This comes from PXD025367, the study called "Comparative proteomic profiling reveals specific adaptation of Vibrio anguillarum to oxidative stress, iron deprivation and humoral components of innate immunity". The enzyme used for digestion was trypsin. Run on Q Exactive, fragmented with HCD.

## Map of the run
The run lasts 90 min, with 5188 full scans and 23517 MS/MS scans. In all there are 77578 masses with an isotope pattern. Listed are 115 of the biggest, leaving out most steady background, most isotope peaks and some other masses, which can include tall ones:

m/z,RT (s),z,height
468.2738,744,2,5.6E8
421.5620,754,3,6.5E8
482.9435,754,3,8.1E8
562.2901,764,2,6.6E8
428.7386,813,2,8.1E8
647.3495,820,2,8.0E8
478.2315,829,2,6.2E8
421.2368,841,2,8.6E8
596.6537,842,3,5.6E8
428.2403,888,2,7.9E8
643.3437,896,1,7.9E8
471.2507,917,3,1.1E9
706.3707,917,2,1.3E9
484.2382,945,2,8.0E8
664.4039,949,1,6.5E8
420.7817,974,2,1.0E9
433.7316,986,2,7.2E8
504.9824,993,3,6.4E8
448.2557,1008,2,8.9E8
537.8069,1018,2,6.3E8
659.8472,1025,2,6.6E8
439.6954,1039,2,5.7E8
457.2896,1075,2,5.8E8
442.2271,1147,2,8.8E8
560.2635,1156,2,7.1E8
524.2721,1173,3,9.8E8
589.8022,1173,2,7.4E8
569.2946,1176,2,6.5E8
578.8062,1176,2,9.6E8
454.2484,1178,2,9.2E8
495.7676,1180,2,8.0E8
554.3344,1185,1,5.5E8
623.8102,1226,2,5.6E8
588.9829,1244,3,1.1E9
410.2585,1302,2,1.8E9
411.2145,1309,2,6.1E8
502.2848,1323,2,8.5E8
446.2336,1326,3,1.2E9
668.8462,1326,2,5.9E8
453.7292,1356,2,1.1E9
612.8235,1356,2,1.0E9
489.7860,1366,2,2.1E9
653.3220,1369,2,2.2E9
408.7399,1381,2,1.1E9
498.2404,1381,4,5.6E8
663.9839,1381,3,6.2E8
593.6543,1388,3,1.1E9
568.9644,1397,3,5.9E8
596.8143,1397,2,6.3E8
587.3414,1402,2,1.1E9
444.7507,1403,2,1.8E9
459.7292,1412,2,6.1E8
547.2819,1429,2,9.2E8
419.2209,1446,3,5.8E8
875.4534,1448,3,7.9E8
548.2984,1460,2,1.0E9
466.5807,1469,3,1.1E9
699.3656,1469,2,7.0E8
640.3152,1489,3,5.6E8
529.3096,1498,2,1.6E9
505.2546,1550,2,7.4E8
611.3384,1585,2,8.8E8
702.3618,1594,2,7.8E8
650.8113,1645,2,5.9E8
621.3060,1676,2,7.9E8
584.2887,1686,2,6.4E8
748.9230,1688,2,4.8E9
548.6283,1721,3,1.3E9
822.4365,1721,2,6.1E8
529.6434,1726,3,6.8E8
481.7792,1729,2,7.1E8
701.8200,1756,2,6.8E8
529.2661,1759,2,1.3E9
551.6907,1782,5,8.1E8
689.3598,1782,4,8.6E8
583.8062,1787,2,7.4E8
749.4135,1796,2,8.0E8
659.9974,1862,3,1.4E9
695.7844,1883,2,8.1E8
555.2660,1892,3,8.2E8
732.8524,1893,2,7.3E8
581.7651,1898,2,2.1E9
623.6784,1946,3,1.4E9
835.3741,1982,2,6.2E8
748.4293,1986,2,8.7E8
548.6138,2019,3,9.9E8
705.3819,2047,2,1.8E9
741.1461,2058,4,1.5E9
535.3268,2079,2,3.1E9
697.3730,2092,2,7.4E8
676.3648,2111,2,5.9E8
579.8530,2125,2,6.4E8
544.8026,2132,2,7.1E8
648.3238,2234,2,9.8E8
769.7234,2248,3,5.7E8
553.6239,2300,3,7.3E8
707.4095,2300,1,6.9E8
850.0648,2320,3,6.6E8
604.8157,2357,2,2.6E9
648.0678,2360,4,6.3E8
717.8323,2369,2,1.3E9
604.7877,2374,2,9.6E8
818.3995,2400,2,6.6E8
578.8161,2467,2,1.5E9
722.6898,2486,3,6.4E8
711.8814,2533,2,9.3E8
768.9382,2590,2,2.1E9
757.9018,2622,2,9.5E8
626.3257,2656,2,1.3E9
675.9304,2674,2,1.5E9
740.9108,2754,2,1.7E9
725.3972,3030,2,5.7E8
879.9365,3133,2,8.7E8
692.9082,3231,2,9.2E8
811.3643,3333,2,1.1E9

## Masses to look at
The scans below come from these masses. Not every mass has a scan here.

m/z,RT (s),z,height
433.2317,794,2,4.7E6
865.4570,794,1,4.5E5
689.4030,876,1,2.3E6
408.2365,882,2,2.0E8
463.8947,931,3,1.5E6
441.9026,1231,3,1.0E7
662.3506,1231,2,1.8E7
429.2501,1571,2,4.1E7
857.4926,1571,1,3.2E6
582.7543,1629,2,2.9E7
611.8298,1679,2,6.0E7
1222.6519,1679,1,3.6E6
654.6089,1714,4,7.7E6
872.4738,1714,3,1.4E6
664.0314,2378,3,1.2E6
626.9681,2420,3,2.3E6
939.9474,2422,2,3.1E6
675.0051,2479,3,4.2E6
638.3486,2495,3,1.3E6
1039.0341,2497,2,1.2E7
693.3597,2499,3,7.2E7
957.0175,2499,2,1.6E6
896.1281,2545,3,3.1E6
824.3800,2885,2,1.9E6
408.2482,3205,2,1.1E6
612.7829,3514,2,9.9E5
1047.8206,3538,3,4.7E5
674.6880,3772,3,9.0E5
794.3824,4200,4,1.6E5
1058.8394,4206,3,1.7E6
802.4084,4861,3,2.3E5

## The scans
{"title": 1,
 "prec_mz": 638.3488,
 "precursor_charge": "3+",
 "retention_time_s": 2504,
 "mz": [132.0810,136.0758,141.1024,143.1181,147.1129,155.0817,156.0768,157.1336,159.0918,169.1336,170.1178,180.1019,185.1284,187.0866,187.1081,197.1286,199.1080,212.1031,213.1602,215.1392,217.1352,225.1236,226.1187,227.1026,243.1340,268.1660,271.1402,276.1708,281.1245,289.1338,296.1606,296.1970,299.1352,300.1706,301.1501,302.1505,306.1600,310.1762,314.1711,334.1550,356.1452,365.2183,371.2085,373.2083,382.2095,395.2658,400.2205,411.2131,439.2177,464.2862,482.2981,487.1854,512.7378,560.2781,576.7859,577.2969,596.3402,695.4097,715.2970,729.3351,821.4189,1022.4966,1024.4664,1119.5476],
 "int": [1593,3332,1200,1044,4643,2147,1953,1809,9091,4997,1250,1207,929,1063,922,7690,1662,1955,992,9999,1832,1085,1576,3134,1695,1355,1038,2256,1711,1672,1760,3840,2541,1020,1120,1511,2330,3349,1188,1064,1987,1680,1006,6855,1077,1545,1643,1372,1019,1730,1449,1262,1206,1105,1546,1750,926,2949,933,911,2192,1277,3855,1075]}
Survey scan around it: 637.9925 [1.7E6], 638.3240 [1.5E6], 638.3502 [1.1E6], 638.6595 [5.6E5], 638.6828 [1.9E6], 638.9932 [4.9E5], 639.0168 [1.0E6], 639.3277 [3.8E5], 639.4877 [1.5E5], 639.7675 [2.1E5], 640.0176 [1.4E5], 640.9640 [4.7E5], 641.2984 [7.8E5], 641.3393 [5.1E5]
Ions assigned:
147.1129: y1
169.1336: a2
187.1081: y3(2+)
197.1286: b2
212.1031: PGG internal
296.1970: b3
299.1352: PGGS internal
301.1501: SVN internal
302.1505: PFG internal
373.2083: y3
395.2658: b4
400.2205: VSVN internal
411.2131: y7(2+)
464.2862: b5-18
482.2981: b5
560.2781: y11(2+)
577.2969: y5
596.3402: PVVSVN internal
695.4097: b7
821.4189: y7
1022.4966: y10
1119.5476: y11
Top hit: VPVVSVNVPGGSPFGFPEK (confidence 90%)

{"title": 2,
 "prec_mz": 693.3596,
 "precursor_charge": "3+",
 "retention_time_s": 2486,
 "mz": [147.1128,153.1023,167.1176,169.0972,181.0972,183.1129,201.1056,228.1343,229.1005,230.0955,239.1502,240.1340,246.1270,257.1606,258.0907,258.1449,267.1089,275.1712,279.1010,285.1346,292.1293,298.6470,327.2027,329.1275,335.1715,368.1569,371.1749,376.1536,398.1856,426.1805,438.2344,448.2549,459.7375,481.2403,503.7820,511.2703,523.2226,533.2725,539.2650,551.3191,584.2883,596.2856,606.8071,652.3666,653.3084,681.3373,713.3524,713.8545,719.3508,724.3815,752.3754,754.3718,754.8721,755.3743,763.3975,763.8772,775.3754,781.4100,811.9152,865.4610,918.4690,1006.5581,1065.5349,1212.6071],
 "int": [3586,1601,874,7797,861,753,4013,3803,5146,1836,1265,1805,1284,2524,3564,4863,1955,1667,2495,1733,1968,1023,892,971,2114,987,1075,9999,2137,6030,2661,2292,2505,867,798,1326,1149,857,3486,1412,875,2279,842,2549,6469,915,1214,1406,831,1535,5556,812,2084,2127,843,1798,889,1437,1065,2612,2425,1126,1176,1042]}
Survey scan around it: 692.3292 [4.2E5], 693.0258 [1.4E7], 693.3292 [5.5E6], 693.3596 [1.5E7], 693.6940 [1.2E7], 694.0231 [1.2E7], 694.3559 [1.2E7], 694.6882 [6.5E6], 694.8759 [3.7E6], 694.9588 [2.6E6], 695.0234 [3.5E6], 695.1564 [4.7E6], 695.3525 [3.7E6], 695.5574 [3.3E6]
Ions assigned: none
Top hit: no confident match

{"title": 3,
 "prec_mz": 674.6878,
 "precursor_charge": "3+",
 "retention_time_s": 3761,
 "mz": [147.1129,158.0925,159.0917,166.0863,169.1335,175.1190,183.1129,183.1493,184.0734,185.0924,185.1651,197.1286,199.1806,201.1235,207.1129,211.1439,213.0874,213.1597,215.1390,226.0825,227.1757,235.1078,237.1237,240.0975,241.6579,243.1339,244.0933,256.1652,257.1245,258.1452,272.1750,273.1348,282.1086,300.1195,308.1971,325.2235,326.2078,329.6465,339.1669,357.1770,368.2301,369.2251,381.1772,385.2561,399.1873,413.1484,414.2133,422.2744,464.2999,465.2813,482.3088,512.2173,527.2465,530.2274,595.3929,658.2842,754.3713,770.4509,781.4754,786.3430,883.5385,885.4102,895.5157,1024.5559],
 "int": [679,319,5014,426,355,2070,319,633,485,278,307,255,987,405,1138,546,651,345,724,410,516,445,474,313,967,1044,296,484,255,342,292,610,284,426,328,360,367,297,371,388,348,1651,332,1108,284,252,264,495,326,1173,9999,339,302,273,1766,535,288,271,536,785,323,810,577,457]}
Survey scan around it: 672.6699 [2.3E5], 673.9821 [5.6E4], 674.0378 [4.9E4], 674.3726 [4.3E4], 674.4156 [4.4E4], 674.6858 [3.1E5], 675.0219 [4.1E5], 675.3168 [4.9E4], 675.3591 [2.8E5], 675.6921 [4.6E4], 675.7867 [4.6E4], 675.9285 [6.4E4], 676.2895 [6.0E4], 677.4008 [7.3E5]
Ions assigned:
158.0925: y1-17
159.0917: Imm-W
175.1190: y1
183.1493: IP-28 internal
185.0924: PD-28 internal
185.1651: VL-28 internal
211.1439: IP internal
213.0874: PD internal
213.1597: VL internal
215.1390: LE-28 internal
226.0825: EN-18 internal
241.6579: y4(2+)
243.1339: LE internal
244.0933: EN internal
257.1245: QQ internal
282.1086: PDS-18 internal
300.1195: PDS internal
308.1971: IPP internal
339.1669: LEN-18 internal
357.1770: LEN internal
368.2301: y3-17
385.2561: y3
399.1873: PDSV internal
413.1484: b4-18
414.2133: NWI internal
464.2999: y4-18
465.2813: y4-17
482.3088: y4
512.2173: b5-18
527.2465: PDSVQ internal
530.2274: b5
595.3929: y5
658.2842: b6
781.4754: y6
786.3430: b7
885.4102: b8
895.5157: y7
1024.5559: y8
Top hit: MPDSVQQVLENWIPPLR (confidence 99%)

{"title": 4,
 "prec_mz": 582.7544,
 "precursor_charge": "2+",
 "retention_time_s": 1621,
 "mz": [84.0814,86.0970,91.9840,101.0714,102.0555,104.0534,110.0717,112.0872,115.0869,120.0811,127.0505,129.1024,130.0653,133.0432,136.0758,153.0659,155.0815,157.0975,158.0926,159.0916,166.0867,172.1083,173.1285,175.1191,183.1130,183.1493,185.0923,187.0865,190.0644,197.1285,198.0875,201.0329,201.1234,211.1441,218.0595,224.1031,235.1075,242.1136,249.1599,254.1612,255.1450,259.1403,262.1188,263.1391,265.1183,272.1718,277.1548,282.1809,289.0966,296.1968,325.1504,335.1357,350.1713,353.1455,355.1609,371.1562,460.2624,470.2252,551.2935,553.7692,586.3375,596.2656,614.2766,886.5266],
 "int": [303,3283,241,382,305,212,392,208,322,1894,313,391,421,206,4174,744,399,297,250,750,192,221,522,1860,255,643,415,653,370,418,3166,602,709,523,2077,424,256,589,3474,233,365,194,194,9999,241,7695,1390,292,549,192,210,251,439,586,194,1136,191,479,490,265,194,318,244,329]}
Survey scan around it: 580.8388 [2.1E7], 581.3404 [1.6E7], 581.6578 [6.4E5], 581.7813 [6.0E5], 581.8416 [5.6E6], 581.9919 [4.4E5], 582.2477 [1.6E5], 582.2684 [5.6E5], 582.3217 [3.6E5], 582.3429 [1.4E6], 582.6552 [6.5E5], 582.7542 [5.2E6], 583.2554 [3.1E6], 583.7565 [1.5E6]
Ions assigned:
102.0555: Imm-E
120.0811: Imm-F
133.0432: Imm-C(cam)
166.0867: y1
190.0644: a2
218.0595: b2
224.1031: PGS-18 internal
242.1136: PGS internal
263.1391: y2
289.0966: b3
350.1713: y3
371.1562: PGSE internal
470.2252: PGSEV internal
Top hit: GC[+57.0215]APGSEVGSPF (confidence 50%)

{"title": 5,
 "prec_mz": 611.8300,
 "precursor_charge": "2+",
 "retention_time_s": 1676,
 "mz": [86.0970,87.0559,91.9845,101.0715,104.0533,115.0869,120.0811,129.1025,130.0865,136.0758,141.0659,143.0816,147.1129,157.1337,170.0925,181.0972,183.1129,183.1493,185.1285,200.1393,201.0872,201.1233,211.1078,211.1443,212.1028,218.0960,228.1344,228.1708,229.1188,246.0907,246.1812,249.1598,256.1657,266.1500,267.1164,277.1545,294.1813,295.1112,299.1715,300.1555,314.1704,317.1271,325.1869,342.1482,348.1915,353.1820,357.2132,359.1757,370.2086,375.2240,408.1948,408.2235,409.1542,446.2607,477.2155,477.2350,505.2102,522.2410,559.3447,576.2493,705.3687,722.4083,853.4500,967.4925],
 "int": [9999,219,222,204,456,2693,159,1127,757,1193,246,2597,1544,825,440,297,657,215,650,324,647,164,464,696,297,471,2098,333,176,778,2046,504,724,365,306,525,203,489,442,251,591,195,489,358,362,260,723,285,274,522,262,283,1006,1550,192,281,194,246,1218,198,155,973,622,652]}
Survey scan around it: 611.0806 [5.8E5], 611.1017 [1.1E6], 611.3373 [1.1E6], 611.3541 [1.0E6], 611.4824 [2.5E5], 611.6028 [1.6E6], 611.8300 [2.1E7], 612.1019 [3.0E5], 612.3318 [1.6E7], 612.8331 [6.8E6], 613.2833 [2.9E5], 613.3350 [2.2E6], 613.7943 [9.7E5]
Ions assigned:
86.0970: Imm-L/I
87.0559: Imm-N
104.0533: Imm-M
115.0869: a2
129.1025: y1-18
130.0865: y1-17
136.0758: Imm-Y
143.0816: b2
147.1129: y1
157.1337: AL-28 internal
185.1285: AL internal
200.1393: LN-28 internal
201.0872: AQ[+0.9840] internal
201.1233: Q[+0.9840]V-28 internal
218.0960: NM-28 internal
228.1344: LN internal
228.1708: a3
229.1188: Q[+0.9840]V internal
246.0907: NM internal
246.1812: y2
249.1598: YI-28 internal
256.1657: b3
267.1164: MY-28 internal
277.1545: YI internal
295.1112: MY internal
299.1715: ALN internal
300.1555: AQ[+0.9840]V internal
314.1704: IAQ[+0.9840] internal
348.1915: YIA internal
353.1820: b4-17
357.2132: y3-18
359.1757: LNM internal
370.2086: b4
375.2240: y3
408.1948: MYI internal
409.1542: NMY internal
446.2607: y4
477.2350: YIAQ[+0.9840] internal
522.2410: LNMY internal
559.3447: y5
722.4083: y6
853.4500: y7
967.4925: y8
Top hit: AALNMYIAQ[+0.9840]VK (confidence 99%)

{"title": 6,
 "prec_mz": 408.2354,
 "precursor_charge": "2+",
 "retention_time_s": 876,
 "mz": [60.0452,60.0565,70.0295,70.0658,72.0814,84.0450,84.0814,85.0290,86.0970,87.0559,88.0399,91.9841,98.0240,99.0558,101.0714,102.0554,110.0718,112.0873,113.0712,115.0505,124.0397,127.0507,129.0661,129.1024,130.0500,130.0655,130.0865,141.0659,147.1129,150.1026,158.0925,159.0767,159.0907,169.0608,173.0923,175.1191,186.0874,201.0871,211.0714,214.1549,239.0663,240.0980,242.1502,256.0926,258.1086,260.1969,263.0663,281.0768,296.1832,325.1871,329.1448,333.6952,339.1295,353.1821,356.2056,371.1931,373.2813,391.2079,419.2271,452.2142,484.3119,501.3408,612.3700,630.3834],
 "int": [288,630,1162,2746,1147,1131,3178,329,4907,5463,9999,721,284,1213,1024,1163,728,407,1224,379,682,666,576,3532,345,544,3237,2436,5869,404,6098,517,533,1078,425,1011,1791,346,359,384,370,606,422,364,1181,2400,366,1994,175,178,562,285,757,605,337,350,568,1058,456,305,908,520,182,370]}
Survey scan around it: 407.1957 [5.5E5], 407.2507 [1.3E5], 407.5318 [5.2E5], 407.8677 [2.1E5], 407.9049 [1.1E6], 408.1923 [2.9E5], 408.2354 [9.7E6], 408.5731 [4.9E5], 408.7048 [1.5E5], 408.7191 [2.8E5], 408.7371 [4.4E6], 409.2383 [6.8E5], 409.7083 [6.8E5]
Ions assigned:
84.0450: Imm-E-18
84.0814: Imm-K-17
86.0970: Imm-L/I
87.0559: a1
101.0714: Imm-Q
102.0554: Imm-E
129.1024: y1-18
130.0865: y1-17
147.1129: y1
158.0925: a2
169.0608: b2-17
186.0874: b2
260.1969: y2
329.1448: AEQ internal
353.1821: EQI-18 internal
371.1931: EQI internal
373.2813: y3
484.3119: y4-17
501.3408: y4
612.3700: y5-18
630.3834: y5
Top hit: NAEQILK (confidence 99%)

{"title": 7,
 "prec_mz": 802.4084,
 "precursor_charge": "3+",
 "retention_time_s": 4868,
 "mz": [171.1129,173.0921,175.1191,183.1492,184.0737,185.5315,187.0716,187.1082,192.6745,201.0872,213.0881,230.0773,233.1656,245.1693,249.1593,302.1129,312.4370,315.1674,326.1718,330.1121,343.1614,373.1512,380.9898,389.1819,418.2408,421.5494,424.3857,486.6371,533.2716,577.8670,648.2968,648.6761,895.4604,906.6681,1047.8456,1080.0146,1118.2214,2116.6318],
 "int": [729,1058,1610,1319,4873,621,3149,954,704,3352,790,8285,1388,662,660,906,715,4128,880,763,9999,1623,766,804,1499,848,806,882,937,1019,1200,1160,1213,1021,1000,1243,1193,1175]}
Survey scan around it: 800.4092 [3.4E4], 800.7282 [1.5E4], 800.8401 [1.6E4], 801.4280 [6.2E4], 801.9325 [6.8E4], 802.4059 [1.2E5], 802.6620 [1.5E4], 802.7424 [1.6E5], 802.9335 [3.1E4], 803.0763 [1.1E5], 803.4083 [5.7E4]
Ions assigned: none
Top hit: no peptide assigned

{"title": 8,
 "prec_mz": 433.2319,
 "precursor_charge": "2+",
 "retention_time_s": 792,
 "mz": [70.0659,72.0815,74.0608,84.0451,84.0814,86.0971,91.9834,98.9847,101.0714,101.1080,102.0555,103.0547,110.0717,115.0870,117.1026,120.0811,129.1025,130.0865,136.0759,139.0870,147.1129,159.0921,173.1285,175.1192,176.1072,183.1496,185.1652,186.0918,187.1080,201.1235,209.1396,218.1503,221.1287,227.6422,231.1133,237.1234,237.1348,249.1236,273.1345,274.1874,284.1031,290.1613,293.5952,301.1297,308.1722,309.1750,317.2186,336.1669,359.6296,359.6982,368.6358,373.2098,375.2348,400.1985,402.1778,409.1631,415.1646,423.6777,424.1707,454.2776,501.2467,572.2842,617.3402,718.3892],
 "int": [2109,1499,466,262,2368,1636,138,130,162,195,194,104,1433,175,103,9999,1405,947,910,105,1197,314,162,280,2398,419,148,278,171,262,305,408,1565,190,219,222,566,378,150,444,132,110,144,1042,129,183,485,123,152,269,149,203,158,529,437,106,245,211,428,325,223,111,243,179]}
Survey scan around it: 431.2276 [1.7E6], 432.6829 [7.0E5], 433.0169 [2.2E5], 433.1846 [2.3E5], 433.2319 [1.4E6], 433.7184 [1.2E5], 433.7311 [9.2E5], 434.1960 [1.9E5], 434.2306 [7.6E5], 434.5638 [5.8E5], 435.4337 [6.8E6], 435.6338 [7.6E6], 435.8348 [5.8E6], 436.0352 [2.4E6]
Ions assigned:
72.0815: Imm-V
74.0608: Imm-T
84.0814: Imm-K-17
101.1080: Imm-K
110.0717: Imm-H
120.0811: Imm-F
129.1025: y1-18
130.0865: y1-17
136.0759: Imm-Y
147.1129: y1
201.1235: y2-17
209.1396: HV-28 internal
218.1503: y2
221.1287: a2
227.6422: y4(2+)
231.1133: b2-18
237.1348: HV internal
249.1236: b2
273.1345: YH-28 internal
301.1297: YH internal
308.1722: HVA internal
309.1750: y5(2+)
317.2186: y3
359.6982: y6(2+)
400.1985: YHV internal
402.1778: TYH internal
454.2776: y4
501.2467: TYHV internal
617.3402: y5
718.3892: y6
Top hit: FTYHVAK (confidence 99%)

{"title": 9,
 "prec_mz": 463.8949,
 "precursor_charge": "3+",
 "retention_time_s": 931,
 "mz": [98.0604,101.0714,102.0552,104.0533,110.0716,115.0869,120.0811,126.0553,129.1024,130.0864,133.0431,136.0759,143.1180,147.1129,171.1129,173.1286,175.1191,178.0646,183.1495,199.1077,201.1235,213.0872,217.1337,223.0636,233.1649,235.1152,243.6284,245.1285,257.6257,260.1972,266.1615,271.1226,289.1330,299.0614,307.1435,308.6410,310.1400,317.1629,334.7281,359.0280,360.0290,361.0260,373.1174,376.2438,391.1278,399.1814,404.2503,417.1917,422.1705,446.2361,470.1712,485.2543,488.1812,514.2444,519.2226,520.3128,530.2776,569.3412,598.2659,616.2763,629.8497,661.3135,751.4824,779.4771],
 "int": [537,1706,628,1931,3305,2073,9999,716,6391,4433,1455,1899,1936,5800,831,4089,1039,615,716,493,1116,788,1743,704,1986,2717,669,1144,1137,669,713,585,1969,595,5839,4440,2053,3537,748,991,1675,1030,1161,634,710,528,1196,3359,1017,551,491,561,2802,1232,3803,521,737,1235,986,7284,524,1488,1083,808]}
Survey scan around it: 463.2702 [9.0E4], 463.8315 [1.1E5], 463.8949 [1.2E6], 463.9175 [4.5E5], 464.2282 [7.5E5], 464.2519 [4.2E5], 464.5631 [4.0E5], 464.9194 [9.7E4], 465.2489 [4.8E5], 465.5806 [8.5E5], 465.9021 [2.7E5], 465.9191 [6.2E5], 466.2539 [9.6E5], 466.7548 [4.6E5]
Ions assigned:
101.0714: Imm-Q
120.0811: Imm-F
129.1024: y1-18
130.0864: y1-17
133.0431: a1
147.1129: y1
213.0872: PD internal
217.1337: PF-28 internal
245.1285: PF internal
257.6257: b4(2+)
271.1226: b2-18
289.1330: b2
307.1435: y2
308.6410: y5(2+)
310.1400: PPD internal
373.1174: PDC[+57.0215] internal
399.1814: b3-18
417.1917: b3
422.1705: y3
470.1712: PPDC[+57.0215] internal
514.2444: b4
519.2226: y4
598.2659: y5-18
616.2763: y5
661.3135: b5
Top hit: C[+57.0215]KQPFLPPDC[+57.0215]K (confidence 99%)

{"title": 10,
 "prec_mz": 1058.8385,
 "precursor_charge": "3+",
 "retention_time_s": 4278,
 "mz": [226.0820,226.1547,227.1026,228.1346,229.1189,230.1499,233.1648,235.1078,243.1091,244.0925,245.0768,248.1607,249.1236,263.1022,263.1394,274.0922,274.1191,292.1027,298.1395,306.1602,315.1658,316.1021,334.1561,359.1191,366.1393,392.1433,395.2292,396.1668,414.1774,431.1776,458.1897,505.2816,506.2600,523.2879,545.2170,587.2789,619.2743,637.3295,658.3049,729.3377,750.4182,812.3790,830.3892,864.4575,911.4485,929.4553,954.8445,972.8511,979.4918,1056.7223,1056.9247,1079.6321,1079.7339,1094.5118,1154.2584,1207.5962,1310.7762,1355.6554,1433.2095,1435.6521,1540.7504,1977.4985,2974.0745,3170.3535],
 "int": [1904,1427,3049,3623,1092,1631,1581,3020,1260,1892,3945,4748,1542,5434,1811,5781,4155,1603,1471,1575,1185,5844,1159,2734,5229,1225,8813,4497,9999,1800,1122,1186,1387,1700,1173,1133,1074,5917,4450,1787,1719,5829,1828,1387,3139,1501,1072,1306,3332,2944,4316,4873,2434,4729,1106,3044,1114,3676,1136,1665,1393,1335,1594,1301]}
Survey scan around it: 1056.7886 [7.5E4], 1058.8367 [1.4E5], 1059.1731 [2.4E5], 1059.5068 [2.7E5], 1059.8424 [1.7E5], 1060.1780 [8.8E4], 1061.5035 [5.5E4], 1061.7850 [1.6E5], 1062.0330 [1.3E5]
Ions assigned:
226.0820: EN-18 internal
228.1346: NL internal
229.1189: LD internal
230.1499: y2-18
235.1078: FD-28 internal
243.1091: NQ internal
244.0925: EN internal
245.0768: DE internal
248.1607: y2
249.1236: a2
263.1022: FD internal
274.1191: SW internal
306.1602: WF-28 internal
315.1658: NLS internal
334.1561: WF internal
359.1191: DEN internal
392.1433: FDE internal
395.2292: y3
396.1668: b3-18
414.1774: b3
458.1897: LDDN internal
505.2816: y4-18
506.2600: y4-17
523.2879: y4
545.2170: b4
587.2789: b10-18(2+)
637.3295: y5
658.3049: b5
729.3377: b6
750.4182: y6
812.3790: b7-18
830.3892: b7
864.4575: y7
911.4485: b8-18
929.4553: b8
979.4918: y8
1094.5118: y9
1207.5962: y10
1540.7504: y12
Top hit: EFHMLATVFDENLSWFLDDNINQFTK (confidence 99%)

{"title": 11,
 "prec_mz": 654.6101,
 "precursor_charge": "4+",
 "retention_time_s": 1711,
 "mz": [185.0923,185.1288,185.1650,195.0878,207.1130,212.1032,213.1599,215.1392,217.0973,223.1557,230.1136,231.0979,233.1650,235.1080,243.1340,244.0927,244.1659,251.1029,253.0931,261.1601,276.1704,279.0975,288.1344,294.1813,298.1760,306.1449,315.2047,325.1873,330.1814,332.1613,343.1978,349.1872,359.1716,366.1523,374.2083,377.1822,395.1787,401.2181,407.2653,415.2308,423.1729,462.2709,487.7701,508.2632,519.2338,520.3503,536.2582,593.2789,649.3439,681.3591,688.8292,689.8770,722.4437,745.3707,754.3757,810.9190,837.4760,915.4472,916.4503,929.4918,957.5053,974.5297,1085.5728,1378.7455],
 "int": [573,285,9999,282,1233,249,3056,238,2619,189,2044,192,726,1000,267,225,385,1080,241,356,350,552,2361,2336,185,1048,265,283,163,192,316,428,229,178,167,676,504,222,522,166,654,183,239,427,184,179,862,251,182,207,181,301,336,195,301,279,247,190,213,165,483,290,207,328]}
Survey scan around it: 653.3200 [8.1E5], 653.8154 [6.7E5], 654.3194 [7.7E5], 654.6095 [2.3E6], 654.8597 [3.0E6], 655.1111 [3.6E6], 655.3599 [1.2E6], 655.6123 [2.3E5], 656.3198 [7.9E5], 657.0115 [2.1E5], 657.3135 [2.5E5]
Ions assigned:
185.1288: AL internal
185.1650: a2
195.0878: GH internal
207.1130: FS-28 internal
212.1032: SAA-18 internal
213.1599: b2
215.1392: TL internal
217.0973: FS-18 internal
230.1136: SAA internal
233.1650: IF-28 internal
235.1080: FS internal
253.0931: HD internal
261.1601: IF internal
276.1704: y2-18
288.1344: FSA-18 internal
294.1813: y2
306.1449: FSA internal
343.1978: SAAL internal
366.1523: GNGH internal
377.1822: FSAA internal
407.2653: y3
487.7701: y8(2+)
520.3503: y4
681.3591: y12-17(2+)
689.8770: y12(2+)
722.4437: y6
837.4760: y7
957.5053: y18(2+)
974.5297: y8
1378.7455: y12
Top hit: VIFSAALGGNGHIGPIHHDTTLIFK (confidence 90%)

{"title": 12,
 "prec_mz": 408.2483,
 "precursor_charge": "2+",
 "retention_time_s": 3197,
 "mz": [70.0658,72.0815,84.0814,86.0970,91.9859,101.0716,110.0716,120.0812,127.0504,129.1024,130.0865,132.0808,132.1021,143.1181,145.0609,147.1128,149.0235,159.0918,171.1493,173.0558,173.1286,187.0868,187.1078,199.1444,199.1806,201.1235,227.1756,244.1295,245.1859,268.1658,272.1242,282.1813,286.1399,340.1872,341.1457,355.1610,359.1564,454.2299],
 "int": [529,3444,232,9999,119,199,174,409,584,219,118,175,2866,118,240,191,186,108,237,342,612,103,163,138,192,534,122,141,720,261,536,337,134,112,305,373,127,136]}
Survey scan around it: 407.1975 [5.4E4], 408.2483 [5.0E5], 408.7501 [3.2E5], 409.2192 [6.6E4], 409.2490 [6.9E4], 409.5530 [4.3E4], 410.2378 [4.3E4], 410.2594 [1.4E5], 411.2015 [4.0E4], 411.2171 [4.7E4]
Ions assigned:
72.0815: Imm-V
86.0970: Imm-L/I
132.1021: y1
145.0609: a2
171.1493: VV-28 internal
173.0558: b2
173.1286: SI-28 internal
187.1078: VS internal
199.1444: VV internal
201.1235: SI internal
227.1756: y2-18
244.1295: a3
245.1859: y2
272.1242: b3
Top hit: GDVVSILL (confidence 80%)

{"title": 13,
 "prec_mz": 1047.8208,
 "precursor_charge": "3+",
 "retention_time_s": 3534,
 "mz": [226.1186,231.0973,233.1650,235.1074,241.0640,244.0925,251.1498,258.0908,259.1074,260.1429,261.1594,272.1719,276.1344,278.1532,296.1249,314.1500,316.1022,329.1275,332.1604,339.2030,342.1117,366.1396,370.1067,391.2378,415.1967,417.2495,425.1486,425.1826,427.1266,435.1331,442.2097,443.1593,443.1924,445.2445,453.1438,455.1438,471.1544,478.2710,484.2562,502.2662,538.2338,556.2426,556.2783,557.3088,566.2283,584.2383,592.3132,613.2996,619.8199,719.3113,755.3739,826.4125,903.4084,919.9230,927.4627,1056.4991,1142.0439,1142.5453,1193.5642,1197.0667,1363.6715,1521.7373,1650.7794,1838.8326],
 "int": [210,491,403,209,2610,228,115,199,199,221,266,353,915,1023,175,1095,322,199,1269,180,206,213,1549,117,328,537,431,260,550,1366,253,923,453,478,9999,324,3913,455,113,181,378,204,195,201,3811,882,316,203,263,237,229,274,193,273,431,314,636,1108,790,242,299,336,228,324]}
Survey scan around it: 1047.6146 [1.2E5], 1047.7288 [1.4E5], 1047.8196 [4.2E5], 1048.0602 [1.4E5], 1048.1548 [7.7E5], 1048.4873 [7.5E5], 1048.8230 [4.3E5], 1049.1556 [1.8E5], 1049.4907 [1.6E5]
Ions assigned:
226.1186: QP internal
231.0973: ET internal
233.1650: LF-28 internal
235.1074: SF internal
241.0640: b2
251.1498: IH internal
260.1429: y2-18
261.1594: LF internal
276.1344: FQ internal
278.1532: y2
314.1500: PSF-18 internal
332.1604: PSF internal
342.1117: a3
370.1067: b3
391.2378: y3
443.1593: a4
445.2445: PSFI internal
453.1438: b4-18
471.1544: b4
478.2710: y4
502.2662: PSFIG internal
556.2426: a5
566.2283: b5-18
584.2383: b5
592.3132: y5
755.3739: y6
826.4125: y7
919.9230: y17(2+)
927.4627: y8
1056.4991: y9
1142.0439: y21(2+)
1142.5453: y21(2+)+i
1193.5642: y10
1197.0667: y22-18(2+)
1363.6715: y12
1521.7373: y14
1650.7794: y15
1838.8326: y17
Top hit: C[+39.9949]PETLFQPSFIGMESAGIHETAYNSIMK (confidence 75%)

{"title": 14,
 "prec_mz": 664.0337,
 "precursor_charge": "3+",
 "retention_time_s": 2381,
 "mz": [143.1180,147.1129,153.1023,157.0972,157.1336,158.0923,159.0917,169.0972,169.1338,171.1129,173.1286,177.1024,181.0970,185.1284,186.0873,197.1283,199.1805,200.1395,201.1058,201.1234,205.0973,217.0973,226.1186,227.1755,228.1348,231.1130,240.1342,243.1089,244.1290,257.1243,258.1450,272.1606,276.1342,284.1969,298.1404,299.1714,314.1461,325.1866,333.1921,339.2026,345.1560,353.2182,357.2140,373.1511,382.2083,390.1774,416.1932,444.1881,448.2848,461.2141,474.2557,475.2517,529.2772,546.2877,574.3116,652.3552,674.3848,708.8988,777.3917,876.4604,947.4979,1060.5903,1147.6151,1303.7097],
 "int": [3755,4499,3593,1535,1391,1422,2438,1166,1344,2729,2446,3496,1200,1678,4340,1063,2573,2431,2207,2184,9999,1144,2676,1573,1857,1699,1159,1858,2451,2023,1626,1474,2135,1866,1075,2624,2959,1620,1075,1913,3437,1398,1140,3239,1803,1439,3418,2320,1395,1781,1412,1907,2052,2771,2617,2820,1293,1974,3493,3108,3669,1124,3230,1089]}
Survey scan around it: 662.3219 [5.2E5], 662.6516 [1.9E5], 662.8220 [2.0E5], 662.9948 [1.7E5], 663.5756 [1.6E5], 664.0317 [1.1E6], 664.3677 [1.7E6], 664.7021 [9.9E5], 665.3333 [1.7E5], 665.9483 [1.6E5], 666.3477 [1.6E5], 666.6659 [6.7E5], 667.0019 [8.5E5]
Ions assigned:
143.1180: LG-28 internal
147.1129: y1
157.0972: GV internal
157.1336: AI-28 internal
158.0923: AN-28 internal
171.1129: LG internal
173.1286: SL-28 internal
177.1024: a2
185.1284: AI internal
186.0873: AN internal
199.1805: IL-28 internal
200.1395: KA internal
201.1058: y4-17(2+)
201.1234: SL internal
205.0973: b2
226.1186: GVS-18 internal
227.1755: IL internal
243.1089: GAN internal
244.1290: GVS internal
257.1243: ANA internal
258.1450: y2-18
272.1606: SLA internal
276.1342: b3
284.1969: ILG internal
299.1714: NAI internal
314.1461: GANA internal
357.2140: LGVS internal
373.1511: b4-17
390.1774: b4
444.1881: b5-17
461.2141: b5
474.2557: y10(2+)
475.2517: y5
546.2877: y6
574.3116: y12(2+)
652.3552: y14(2+)
674.3848: y7
708.8988: y15(2+)
777.3917: y8
876.4604: y9
947.4979: y10
1060.5903: y11
1147.6151: y12
1303.7097: y14
Top hit: FGANAILGVSLAVCKAGAAEK (confidence 99%)

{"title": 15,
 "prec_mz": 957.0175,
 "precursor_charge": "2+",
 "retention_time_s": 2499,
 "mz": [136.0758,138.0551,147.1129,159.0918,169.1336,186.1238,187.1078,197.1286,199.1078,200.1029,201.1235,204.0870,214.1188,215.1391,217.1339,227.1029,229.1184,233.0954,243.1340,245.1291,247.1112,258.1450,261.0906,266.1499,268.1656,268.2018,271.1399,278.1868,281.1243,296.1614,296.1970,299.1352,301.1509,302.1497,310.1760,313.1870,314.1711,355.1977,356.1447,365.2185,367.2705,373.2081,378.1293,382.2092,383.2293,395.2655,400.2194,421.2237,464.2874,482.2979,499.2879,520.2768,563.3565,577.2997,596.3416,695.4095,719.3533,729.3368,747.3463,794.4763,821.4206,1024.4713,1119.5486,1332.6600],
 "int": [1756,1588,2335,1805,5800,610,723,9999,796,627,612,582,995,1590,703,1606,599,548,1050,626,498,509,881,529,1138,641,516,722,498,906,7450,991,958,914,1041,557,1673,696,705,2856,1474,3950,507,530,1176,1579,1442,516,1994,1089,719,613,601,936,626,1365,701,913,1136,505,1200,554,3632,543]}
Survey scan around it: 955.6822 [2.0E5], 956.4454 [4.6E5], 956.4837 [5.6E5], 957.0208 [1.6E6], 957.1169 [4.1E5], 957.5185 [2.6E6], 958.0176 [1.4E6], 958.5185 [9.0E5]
Same neutral mass as scan 1, at another charge and at about the same time. Recurring here: scan 1's b4, b5, b7, y1, y3, y5, y7 and y11.
Ions assigned:
147.1129: y1
169.1336: a2
186.1238: VN-28 internal
187.1078: VS internal
197.1286: b2
199.1078: PE-28 internal
214.1188: VN internal
217.1339: PF-28 internal
227.1029: PE internal
245.1291: PF internal
258.1450: y2-18
268.2018: a3
278.1868: b3-18
296.1970: b3
299.1352: PGGS internal
301.1509: SVN internal
302.1497: PFG internal
313.1870: VNV internal
355.1977: y3-18
367.2705: a4
373.2081: y3
383.2293: PVVS internal
395.2655: b4
400.2194: VSVN internal
464.2874: b5-18
482.2979: b5
520.2768: y4
563.3565: b6-18
577.2997: y5
596.3416: PVVSVN internal
695.4095: b7
794.4763: b8
821.4206: y7
1119.5486: y11
1332.6600: y13
Top hit: VPVVSVNVPGGSPFGFPEK (confidence 99%)

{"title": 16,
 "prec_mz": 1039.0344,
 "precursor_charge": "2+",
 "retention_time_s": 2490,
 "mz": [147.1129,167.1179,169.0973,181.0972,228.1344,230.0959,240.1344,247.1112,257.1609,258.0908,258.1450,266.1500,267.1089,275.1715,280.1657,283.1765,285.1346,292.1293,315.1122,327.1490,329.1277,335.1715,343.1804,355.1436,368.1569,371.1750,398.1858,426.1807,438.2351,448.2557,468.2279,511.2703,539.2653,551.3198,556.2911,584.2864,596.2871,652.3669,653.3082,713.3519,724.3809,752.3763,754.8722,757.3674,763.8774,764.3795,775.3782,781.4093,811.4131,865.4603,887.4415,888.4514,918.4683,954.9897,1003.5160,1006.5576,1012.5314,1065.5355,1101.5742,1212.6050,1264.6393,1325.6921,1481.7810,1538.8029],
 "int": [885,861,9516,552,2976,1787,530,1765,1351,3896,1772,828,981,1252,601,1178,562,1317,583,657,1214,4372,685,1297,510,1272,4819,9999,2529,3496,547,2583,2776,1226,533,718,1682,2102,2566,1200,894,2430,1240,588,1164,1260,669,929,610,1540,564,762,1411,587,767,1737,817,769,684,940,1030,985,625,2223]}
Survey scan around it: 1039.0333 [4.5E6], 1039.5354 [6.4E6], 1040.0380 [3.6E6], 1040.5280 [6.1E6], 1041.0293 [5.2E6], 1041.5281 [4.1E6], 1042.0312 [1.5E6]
Ions assigned:
147.1129: y1
169.0973: b2
752.3763: y6
865.4603: y7
954.9897: y15(2+)
1003.5160: y16(2+)
1212.6050: b10
1325.6921: b11
Top hit: APQPEVRRYDLPMDVYK (confidence 30%)

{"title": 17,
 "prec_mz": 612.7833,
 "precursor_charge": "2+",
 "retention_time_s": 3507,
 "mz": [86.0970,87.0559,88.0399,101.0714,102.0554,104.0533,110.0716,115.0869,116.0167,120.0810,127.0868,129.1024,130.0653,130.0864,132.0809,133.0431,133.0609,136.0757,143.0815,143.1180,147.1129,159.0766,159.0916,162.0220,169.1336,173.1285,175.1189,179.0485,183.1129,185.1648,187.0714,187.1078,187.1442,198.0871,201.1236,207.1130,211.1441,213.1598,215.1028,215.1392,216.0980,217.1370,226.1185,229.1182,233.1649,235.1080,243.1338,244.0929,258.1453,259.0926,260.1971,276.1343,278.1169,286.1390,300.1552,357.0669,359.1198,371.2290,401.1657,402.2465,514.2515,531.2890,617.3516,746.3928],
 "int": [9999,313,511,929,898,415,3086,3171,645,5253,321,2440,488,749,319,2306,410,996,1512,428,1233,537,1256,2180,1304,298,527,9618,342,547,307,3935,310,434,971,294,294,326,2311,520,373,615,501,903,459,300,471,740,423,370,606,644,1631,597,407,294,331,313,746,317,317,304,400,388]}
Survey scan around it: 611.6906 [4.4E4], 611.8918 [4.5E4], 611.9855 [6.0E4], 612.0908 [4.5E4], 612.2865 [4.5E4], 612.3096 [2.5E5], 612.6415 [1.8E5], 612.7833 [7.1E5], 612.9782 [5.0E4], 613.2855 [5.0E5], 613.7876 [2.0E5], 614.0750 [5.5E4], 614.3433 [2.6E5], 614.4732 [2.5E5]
Ions assigned:
86.0970: Imm-L/I
88.0399: a1
101.0714: Imm-Q
120.0810: Imm-F
133.0431: Imm-C(cam)
159.0766: SA internal
179.0485: y1
187.0714: AD internal
187.1078: a2
198.0871: QS-18 internal
201.1236: DL-28 internal
215.1028: b2
216.0980: QS internal
229.1182: DL internal
258.1453: a3
276.1343: FQ internal
278.1169: y2
286.1390: b3
300.1552: ADL internal
401.1657: b4
514.2515: b5
Top hit: DVADLFQSAVC[+57.0215] (confidence 99%)

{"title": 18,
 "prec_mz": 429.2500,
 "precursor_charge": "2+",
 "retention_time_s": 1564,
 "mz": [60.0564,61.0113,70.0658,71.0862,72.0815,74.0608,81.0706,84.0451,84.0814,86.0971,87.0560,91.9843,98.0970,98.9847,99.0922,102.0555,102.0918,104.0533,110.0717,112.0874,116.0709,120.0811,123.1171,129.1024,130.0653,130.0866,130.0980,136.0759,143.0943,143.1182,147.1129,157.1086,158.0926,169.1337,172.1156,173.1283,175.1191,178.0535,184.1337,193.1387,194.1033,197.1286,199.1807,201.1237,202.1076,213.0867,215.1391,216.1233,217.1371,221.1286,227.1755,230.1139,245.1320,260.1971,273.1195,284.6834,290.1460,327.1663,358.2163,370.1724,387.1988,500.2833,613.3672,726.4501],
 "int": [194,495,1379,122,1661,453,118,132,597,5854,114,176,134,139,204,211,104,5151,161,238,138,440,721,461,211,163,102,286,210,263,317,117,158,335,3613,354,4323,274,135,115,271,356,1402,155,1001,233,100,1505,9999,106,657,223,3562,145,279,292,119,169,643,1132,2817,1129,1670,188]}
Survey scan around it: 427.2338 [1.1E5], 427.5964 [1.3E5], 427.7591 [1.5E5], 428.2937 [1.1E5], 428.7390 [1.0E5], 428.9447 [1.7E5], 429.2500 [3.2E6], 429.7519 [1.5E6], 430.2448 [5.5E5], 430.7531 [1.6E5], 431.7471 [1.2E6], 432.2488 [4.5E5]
Ions assigned:
70.0658: Imm-P
86.0971: Imm-L/I
104.0533: Imm-M
112.0874: Imm-R-17
157.1086: y1-18
158.0926: y1-17
175.1191: y1
199.1807: LL-28 internal
213.0867: PD internal
217.1371: a2
227.1755: LL internal
245.1320: b2
273.1195: y2-17
290.1460: y2
358.2163: b3
370.1724: y3-17
387.1988: y3
500.2833: y4
613.3672: y5
726.4501: y6
Top hit: MLLIPDR (confidence 90%)

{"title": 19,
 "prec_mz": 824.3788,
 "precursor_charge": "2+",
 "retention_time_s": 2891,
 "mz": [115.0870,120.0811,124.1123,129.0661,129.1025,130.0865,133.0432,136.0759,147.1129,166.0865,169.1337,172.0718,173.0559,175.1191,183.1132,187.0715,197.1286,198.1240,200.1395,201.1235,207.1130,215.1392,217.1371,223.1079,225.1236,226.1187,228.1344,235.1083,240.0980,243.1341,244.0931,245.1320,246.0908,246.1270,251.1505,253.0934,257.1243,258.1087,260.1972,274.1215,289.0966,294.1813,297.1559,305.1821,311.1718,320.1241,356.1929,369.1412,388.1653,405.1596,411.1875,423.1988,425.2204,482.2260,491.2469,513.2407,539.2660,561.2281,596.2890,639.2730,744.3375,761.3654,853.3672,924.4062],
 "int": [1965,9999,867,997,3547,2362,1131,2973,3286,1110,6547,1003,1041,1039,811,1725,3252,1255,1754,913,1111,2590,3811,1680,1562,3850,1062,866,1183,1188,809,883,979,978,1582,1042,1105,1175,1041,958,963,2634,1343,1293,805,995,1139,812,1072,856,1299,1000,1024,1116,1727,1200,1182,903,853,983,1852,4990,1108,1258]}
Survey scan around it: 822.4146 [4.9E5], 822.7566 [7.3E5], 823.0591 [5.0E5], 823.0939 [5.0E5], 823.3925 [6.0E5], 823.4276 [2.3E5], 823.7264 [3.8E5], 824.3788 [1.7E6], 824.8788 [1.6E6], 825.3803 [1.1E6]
Ions assigned:
120.0811: Imm-F
133.0432: Imm-C(cam)
166.0865: y1
215.1392: a2
223.1079: y2
225.1236: b2-18
240.0980: EGA-18 internal
243.1341: b2
258.1087: EGA internal
289.0966: GAC[+57.0215] internal
294.1813: PPV internal
320.1241: y3-17
388.1653: C[+57.0215]IN internal
411.1875: b4-18
425.2204: PPVM internal
482.2260: b5-18
539.2660: PPVMN internal
596.2890: PPVMNG internal
744.3375: y7-17
761.3654: y7
Top hit: EIEGAC[+57.0215]INPPVMNGF (confidence 75%)

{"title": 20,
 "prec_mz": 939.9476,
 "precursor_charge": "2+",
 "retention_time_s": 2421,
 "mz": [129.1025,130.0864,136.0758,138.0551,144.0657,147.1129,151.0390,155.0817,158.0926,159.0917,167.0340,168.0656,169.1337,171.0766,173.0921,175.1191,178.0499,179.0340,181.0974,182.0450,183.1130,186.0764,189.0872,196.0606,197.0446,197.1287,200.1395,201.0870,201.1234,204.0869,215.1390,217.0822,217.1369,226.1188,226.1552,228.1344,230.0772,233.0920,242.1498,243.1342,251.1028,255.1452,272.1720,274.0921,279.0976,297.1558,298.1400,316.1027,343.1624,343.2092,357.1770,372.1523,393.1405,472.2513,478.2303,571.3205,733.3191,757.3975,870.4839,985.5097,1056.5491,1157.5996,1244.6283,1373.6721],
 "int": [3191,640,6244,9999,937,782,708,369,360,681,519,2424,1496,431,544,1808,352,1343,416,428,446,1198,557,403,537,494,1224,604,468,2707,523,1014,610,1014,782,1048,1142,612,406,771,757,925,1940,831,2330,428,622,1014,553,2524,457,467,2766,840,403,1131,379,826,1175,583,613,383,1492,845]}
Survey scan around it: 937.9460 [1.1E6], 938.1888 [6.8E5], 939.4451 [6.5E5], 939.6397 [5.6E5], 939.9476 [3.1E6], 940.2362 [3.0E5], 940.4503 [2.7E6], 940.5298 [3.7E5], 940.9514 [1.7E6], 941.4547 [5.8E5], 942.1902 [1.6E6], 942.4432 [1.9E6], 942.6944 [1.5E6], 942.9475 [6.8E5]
Ions assigned:
136.0758: Imm-Y
158.0926: y1-17
159.0917: Imm-W
175.1191: y1
251.1028: a2
255.1452: y2-17
272.1720: y2
279.0976: b2
298.1400: EAP internal
343.1624: DNL internal
343.2092: y3
357.1770: NLE internal
393.1405: b3
472.2513: y4
571.3205: y5
757.3975: y6
870.4839: y7
985.5097: y8
1056.5491: y9
1157.5996: y10
1244.6283: y11
1373.6721: y12
Top hit: YDNLESTADLWVEAPR (confidence 99%)

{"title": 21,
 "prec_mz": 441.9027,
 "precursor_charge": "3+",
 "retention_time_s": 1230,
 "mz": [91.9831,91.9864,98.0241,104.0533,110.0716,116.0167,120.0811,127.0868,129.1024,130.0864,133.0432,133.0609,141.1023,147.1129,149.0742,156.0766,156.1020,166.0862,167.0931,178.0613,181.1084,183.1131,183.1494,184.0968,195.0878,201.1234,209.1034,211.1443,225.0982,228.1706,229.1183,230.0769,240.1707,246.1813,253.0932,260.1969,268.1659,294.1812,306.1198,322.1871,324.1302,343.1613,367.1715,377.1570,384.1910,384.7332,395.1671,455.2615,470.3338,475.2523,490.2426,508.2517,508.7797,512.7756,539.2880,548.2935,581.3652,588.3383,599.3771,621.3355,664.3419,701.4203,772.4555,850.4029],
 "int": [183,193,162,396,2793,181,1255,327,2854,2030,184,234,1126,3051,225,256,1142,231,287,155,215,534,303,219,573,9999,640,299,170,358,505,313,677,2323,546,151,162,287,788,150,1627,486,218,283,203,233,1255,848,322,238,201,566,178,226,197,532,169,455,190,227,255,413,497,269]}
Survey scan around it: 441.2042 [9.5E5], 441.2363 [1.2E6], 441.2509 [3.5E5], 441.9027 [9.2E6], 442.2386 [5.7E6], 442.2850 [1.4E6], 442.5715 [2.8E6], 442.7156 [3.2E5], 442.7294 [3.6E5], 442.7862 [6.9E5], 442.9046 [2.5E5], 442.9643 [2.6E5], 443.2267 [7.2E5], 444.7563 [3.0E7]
Ions assigned:
110.0716: Imm-H
129.1024: y1-18
130.0864: y1-17
147.1129: y1
181.1084: y3(2+)
201.1234: a2
209.1034: HA internal
225.0982: DH-28 internal
228.1706: y2-18
229.1183: b2
230.0769: ND internal
246.1813: y2
253.0932: DH internal
322.1871: HAI internal
324.1302: ADH internal
343.1613: LND internal
395.1671: ADHA internal
455.2615: y8(2+)
475.2523: y4
512.7756: y9(2+)
539.2880: y10-18(2+)
548.2935: y10(2+)
588.3383: y5
701.4203: y6
772.4555: y7
Top hit: DIADHAILNDVK (confidence 99%)

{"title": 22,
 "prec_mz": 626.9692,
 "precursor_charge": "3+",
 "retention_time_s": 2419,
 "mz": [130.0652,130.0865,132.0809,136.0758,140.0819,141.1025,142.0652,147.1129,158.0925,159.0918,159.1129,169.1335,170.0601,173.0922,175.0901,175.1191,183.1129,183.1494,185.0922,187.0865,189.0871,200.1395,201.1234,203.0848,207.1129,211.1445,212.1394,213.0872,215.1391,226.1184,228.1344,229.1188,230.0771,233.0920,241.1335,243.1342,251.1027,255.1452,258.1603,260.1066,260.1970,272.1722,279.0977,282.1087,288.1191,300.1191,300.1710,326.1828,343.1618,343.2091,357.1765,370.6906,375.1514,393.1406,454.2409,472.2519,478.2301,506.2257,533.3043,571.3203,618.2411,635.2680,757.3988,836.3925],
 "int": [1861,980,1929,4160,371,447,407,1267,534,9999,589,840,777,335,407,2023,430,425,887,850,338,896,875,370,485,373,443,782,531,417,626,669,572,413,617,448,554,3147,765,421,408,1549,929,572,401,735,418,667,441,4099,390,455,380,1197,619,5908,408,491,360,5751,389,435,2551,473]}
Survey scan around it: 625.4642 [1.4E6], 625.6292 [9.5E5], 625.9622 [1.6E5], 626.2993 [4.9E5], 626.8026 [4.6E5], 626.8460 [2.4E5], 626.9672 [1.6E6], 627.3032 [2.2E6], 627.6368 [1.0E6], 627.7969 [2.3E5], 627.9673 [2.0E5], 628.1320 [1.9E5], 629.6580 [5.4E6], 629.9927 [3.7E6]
The same neutral mass as scan 20, at another charge and at about the same time. Recurring here: scan 20's b2, b3, y1, y2, y3, y4, y5 and y6.
Ions assigned:
136.0758: Imm-Y
158.0925: y1-17
159.0918: Imm-W
173.0922: TA internal
175.1191: y1
189.0871: ST internal
200.1395: NL-28 internal
201.1234: DL-28 internal
215.1391: LE-28 internal
228.1344: NL internal
229.1188: DL internal
230.0771: DN internal
243.1342: LE internal
251.1027: a2
255.1452: y2-17
272.1722: y2
279.0977: b2
288.1191: TAD internal
300.1710: LW internal
326.1828: y3-17
343.1618: DNL internal
343.2091: y3
357.1765: NLE internal
370.6906: y6-17(2+)
375.1514: STAD internal
393.1406: b3
454.2409: y4-18
472.2519: y4
478.2301: a4
506.2257: b4
571.3203: y5
618.2411: b5-17
635.2680: b5
757.3988: y6
Top hit: YDNLESTADLWVEAPR (confidence 99%)

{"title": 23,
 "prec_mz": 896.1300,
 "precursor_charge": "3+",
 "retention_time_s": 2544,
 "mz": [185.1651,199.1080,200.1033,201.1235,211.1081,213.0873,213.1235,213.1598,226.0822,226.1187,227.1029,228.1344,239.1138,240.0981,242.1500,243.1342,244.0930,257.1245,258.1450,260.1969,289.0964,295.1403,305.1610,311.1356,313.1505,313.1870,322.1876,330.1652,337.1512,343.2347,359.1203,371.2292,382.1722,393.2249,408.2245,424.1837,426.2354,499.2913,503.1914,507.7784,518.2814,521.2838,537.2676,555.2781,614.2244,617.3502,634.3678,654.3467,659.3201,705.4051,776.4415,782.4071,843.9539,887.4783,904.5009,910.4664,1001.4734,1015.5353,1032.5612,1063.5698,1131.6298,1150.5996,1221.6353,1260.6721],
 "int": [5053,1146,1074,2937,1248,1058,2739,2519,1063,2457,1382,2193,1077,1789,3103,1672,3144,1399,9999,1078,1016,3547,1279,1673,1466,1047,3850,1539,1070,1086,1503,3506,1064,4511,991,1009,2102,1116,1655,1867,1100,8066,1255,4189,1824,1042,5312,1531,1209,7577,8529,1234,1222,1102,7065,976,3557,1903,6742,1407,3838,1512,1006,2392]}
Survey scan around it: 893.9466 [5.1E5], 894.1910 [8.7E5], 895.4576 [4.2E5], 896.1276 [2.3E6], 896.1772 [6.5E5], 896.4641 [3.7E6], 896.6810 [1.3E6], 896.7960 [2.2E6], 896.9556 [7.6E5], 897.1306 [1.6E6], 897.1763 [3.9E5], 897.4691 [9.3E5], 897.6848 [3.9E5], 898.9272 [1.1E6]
Ions assigned:
185.1651: VI-28 internal
199.1080: EP-28 internal
200.1033: QA internal
201.1235: SL internal
213.1598: VI internal
226.0822: NE-18 internal
226.1187: PGA internal
227.1029: EP internal
228.1344: VQ internal
242.1500: IQ internal
243.1342: LE internal
244.0930: NE internal
257.1245: QQ internal
258.1450: b3
289.0964: QC[+57.0215] internal
305.1610: y2-17
313.1505: PGAS internal
313.1870: AIQ internal
322.1876: y2
330.1652: SLE internal
343.2347: a4
371.2292: b4
393.2249: y3
426.2354: PGASL internal
499.2913: b5
503.1914: C[+57.0215]VNE internal
521.2838: y4
555.2781: PGASLE internal
634.3678: y5
659.3201: b6
705.4051: y6
776.4415: y7
887.4783: y8-17
904.5009: y8
1001.4734: b9
1015.5353: y9-17
1032.5612: y9
1131.6298: y10
1260.6721: y11
Top hit: SAVIQC[+57.0215]VNEPGASLEVQQAAIQAFR (confidence 99%)

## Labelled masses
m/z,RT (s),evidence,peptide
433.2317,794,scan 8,FTYHVAK
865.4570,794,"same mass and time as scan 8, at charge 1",FTYHVAK
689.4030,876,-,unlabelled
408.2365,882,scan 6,NAEQILK
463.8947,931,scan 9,C[+57.0215]KQPFLPPDC[+57.0215]K
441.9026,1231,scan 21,DIADHAILNDVK
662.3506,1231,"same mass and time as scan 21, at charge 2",DIADHAILNDVK
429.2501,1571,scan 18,MLLIPDR
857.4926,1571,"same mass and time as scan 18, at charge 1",MLLIPDR
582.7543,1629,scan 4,GC[+57.0215]APGSEVGSPF (only a guess)
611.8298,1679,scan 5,AALNMYIAQ[+0.9840]VK
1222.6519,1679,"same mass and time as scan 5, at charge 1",AALNMYIAQ[+0.9840]VK
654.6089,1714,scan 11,VIFSAALGGNGHIGPIHHDTTLIFK
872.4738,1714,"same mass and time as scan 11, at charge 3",VIFSAALGGNGHIGPIHHDTTLIFK
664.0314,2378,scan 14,FGANAILGVSLAVCKAGAAEK
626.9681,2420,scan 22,YDNLESTADLWVEAPR
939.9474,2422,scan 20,YDNLESTADLWVEAPR
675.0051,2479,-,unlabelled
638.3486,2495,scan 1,VPVVSVNVPGGSPFGFPEK
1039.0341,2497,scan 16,APQPEVRRYDLPMDVYK (only a guess)
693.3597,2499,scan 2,unlabelled
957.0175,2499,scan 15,VPVVSVNVPGGSPFGFPEK
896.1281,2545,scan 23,SAVIQC[+57.0215]VNEPGASLEVQQAAIQAFR
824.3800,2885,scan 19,EIEGAC[+57.0215]INPPVMNGF (uncertain)
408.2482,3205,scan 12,GDVVSILL (uncertain)
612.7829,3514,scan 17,DVADLFQSAVC[+57.0215]
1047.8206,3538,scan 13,C[+39.9949]PETLFQPSFIGMESAGIHETAYNSIMK (uncertain)
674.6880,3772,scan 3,MPDSVQQVLENWIPPLR
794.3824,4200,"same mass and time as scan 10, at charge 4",EFHMLATVFDENLSWFLDDNINQFTK
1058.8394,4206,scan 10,EFHMLATVFDENLSWFLDDNINQFTK
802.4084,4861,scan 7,unlabelled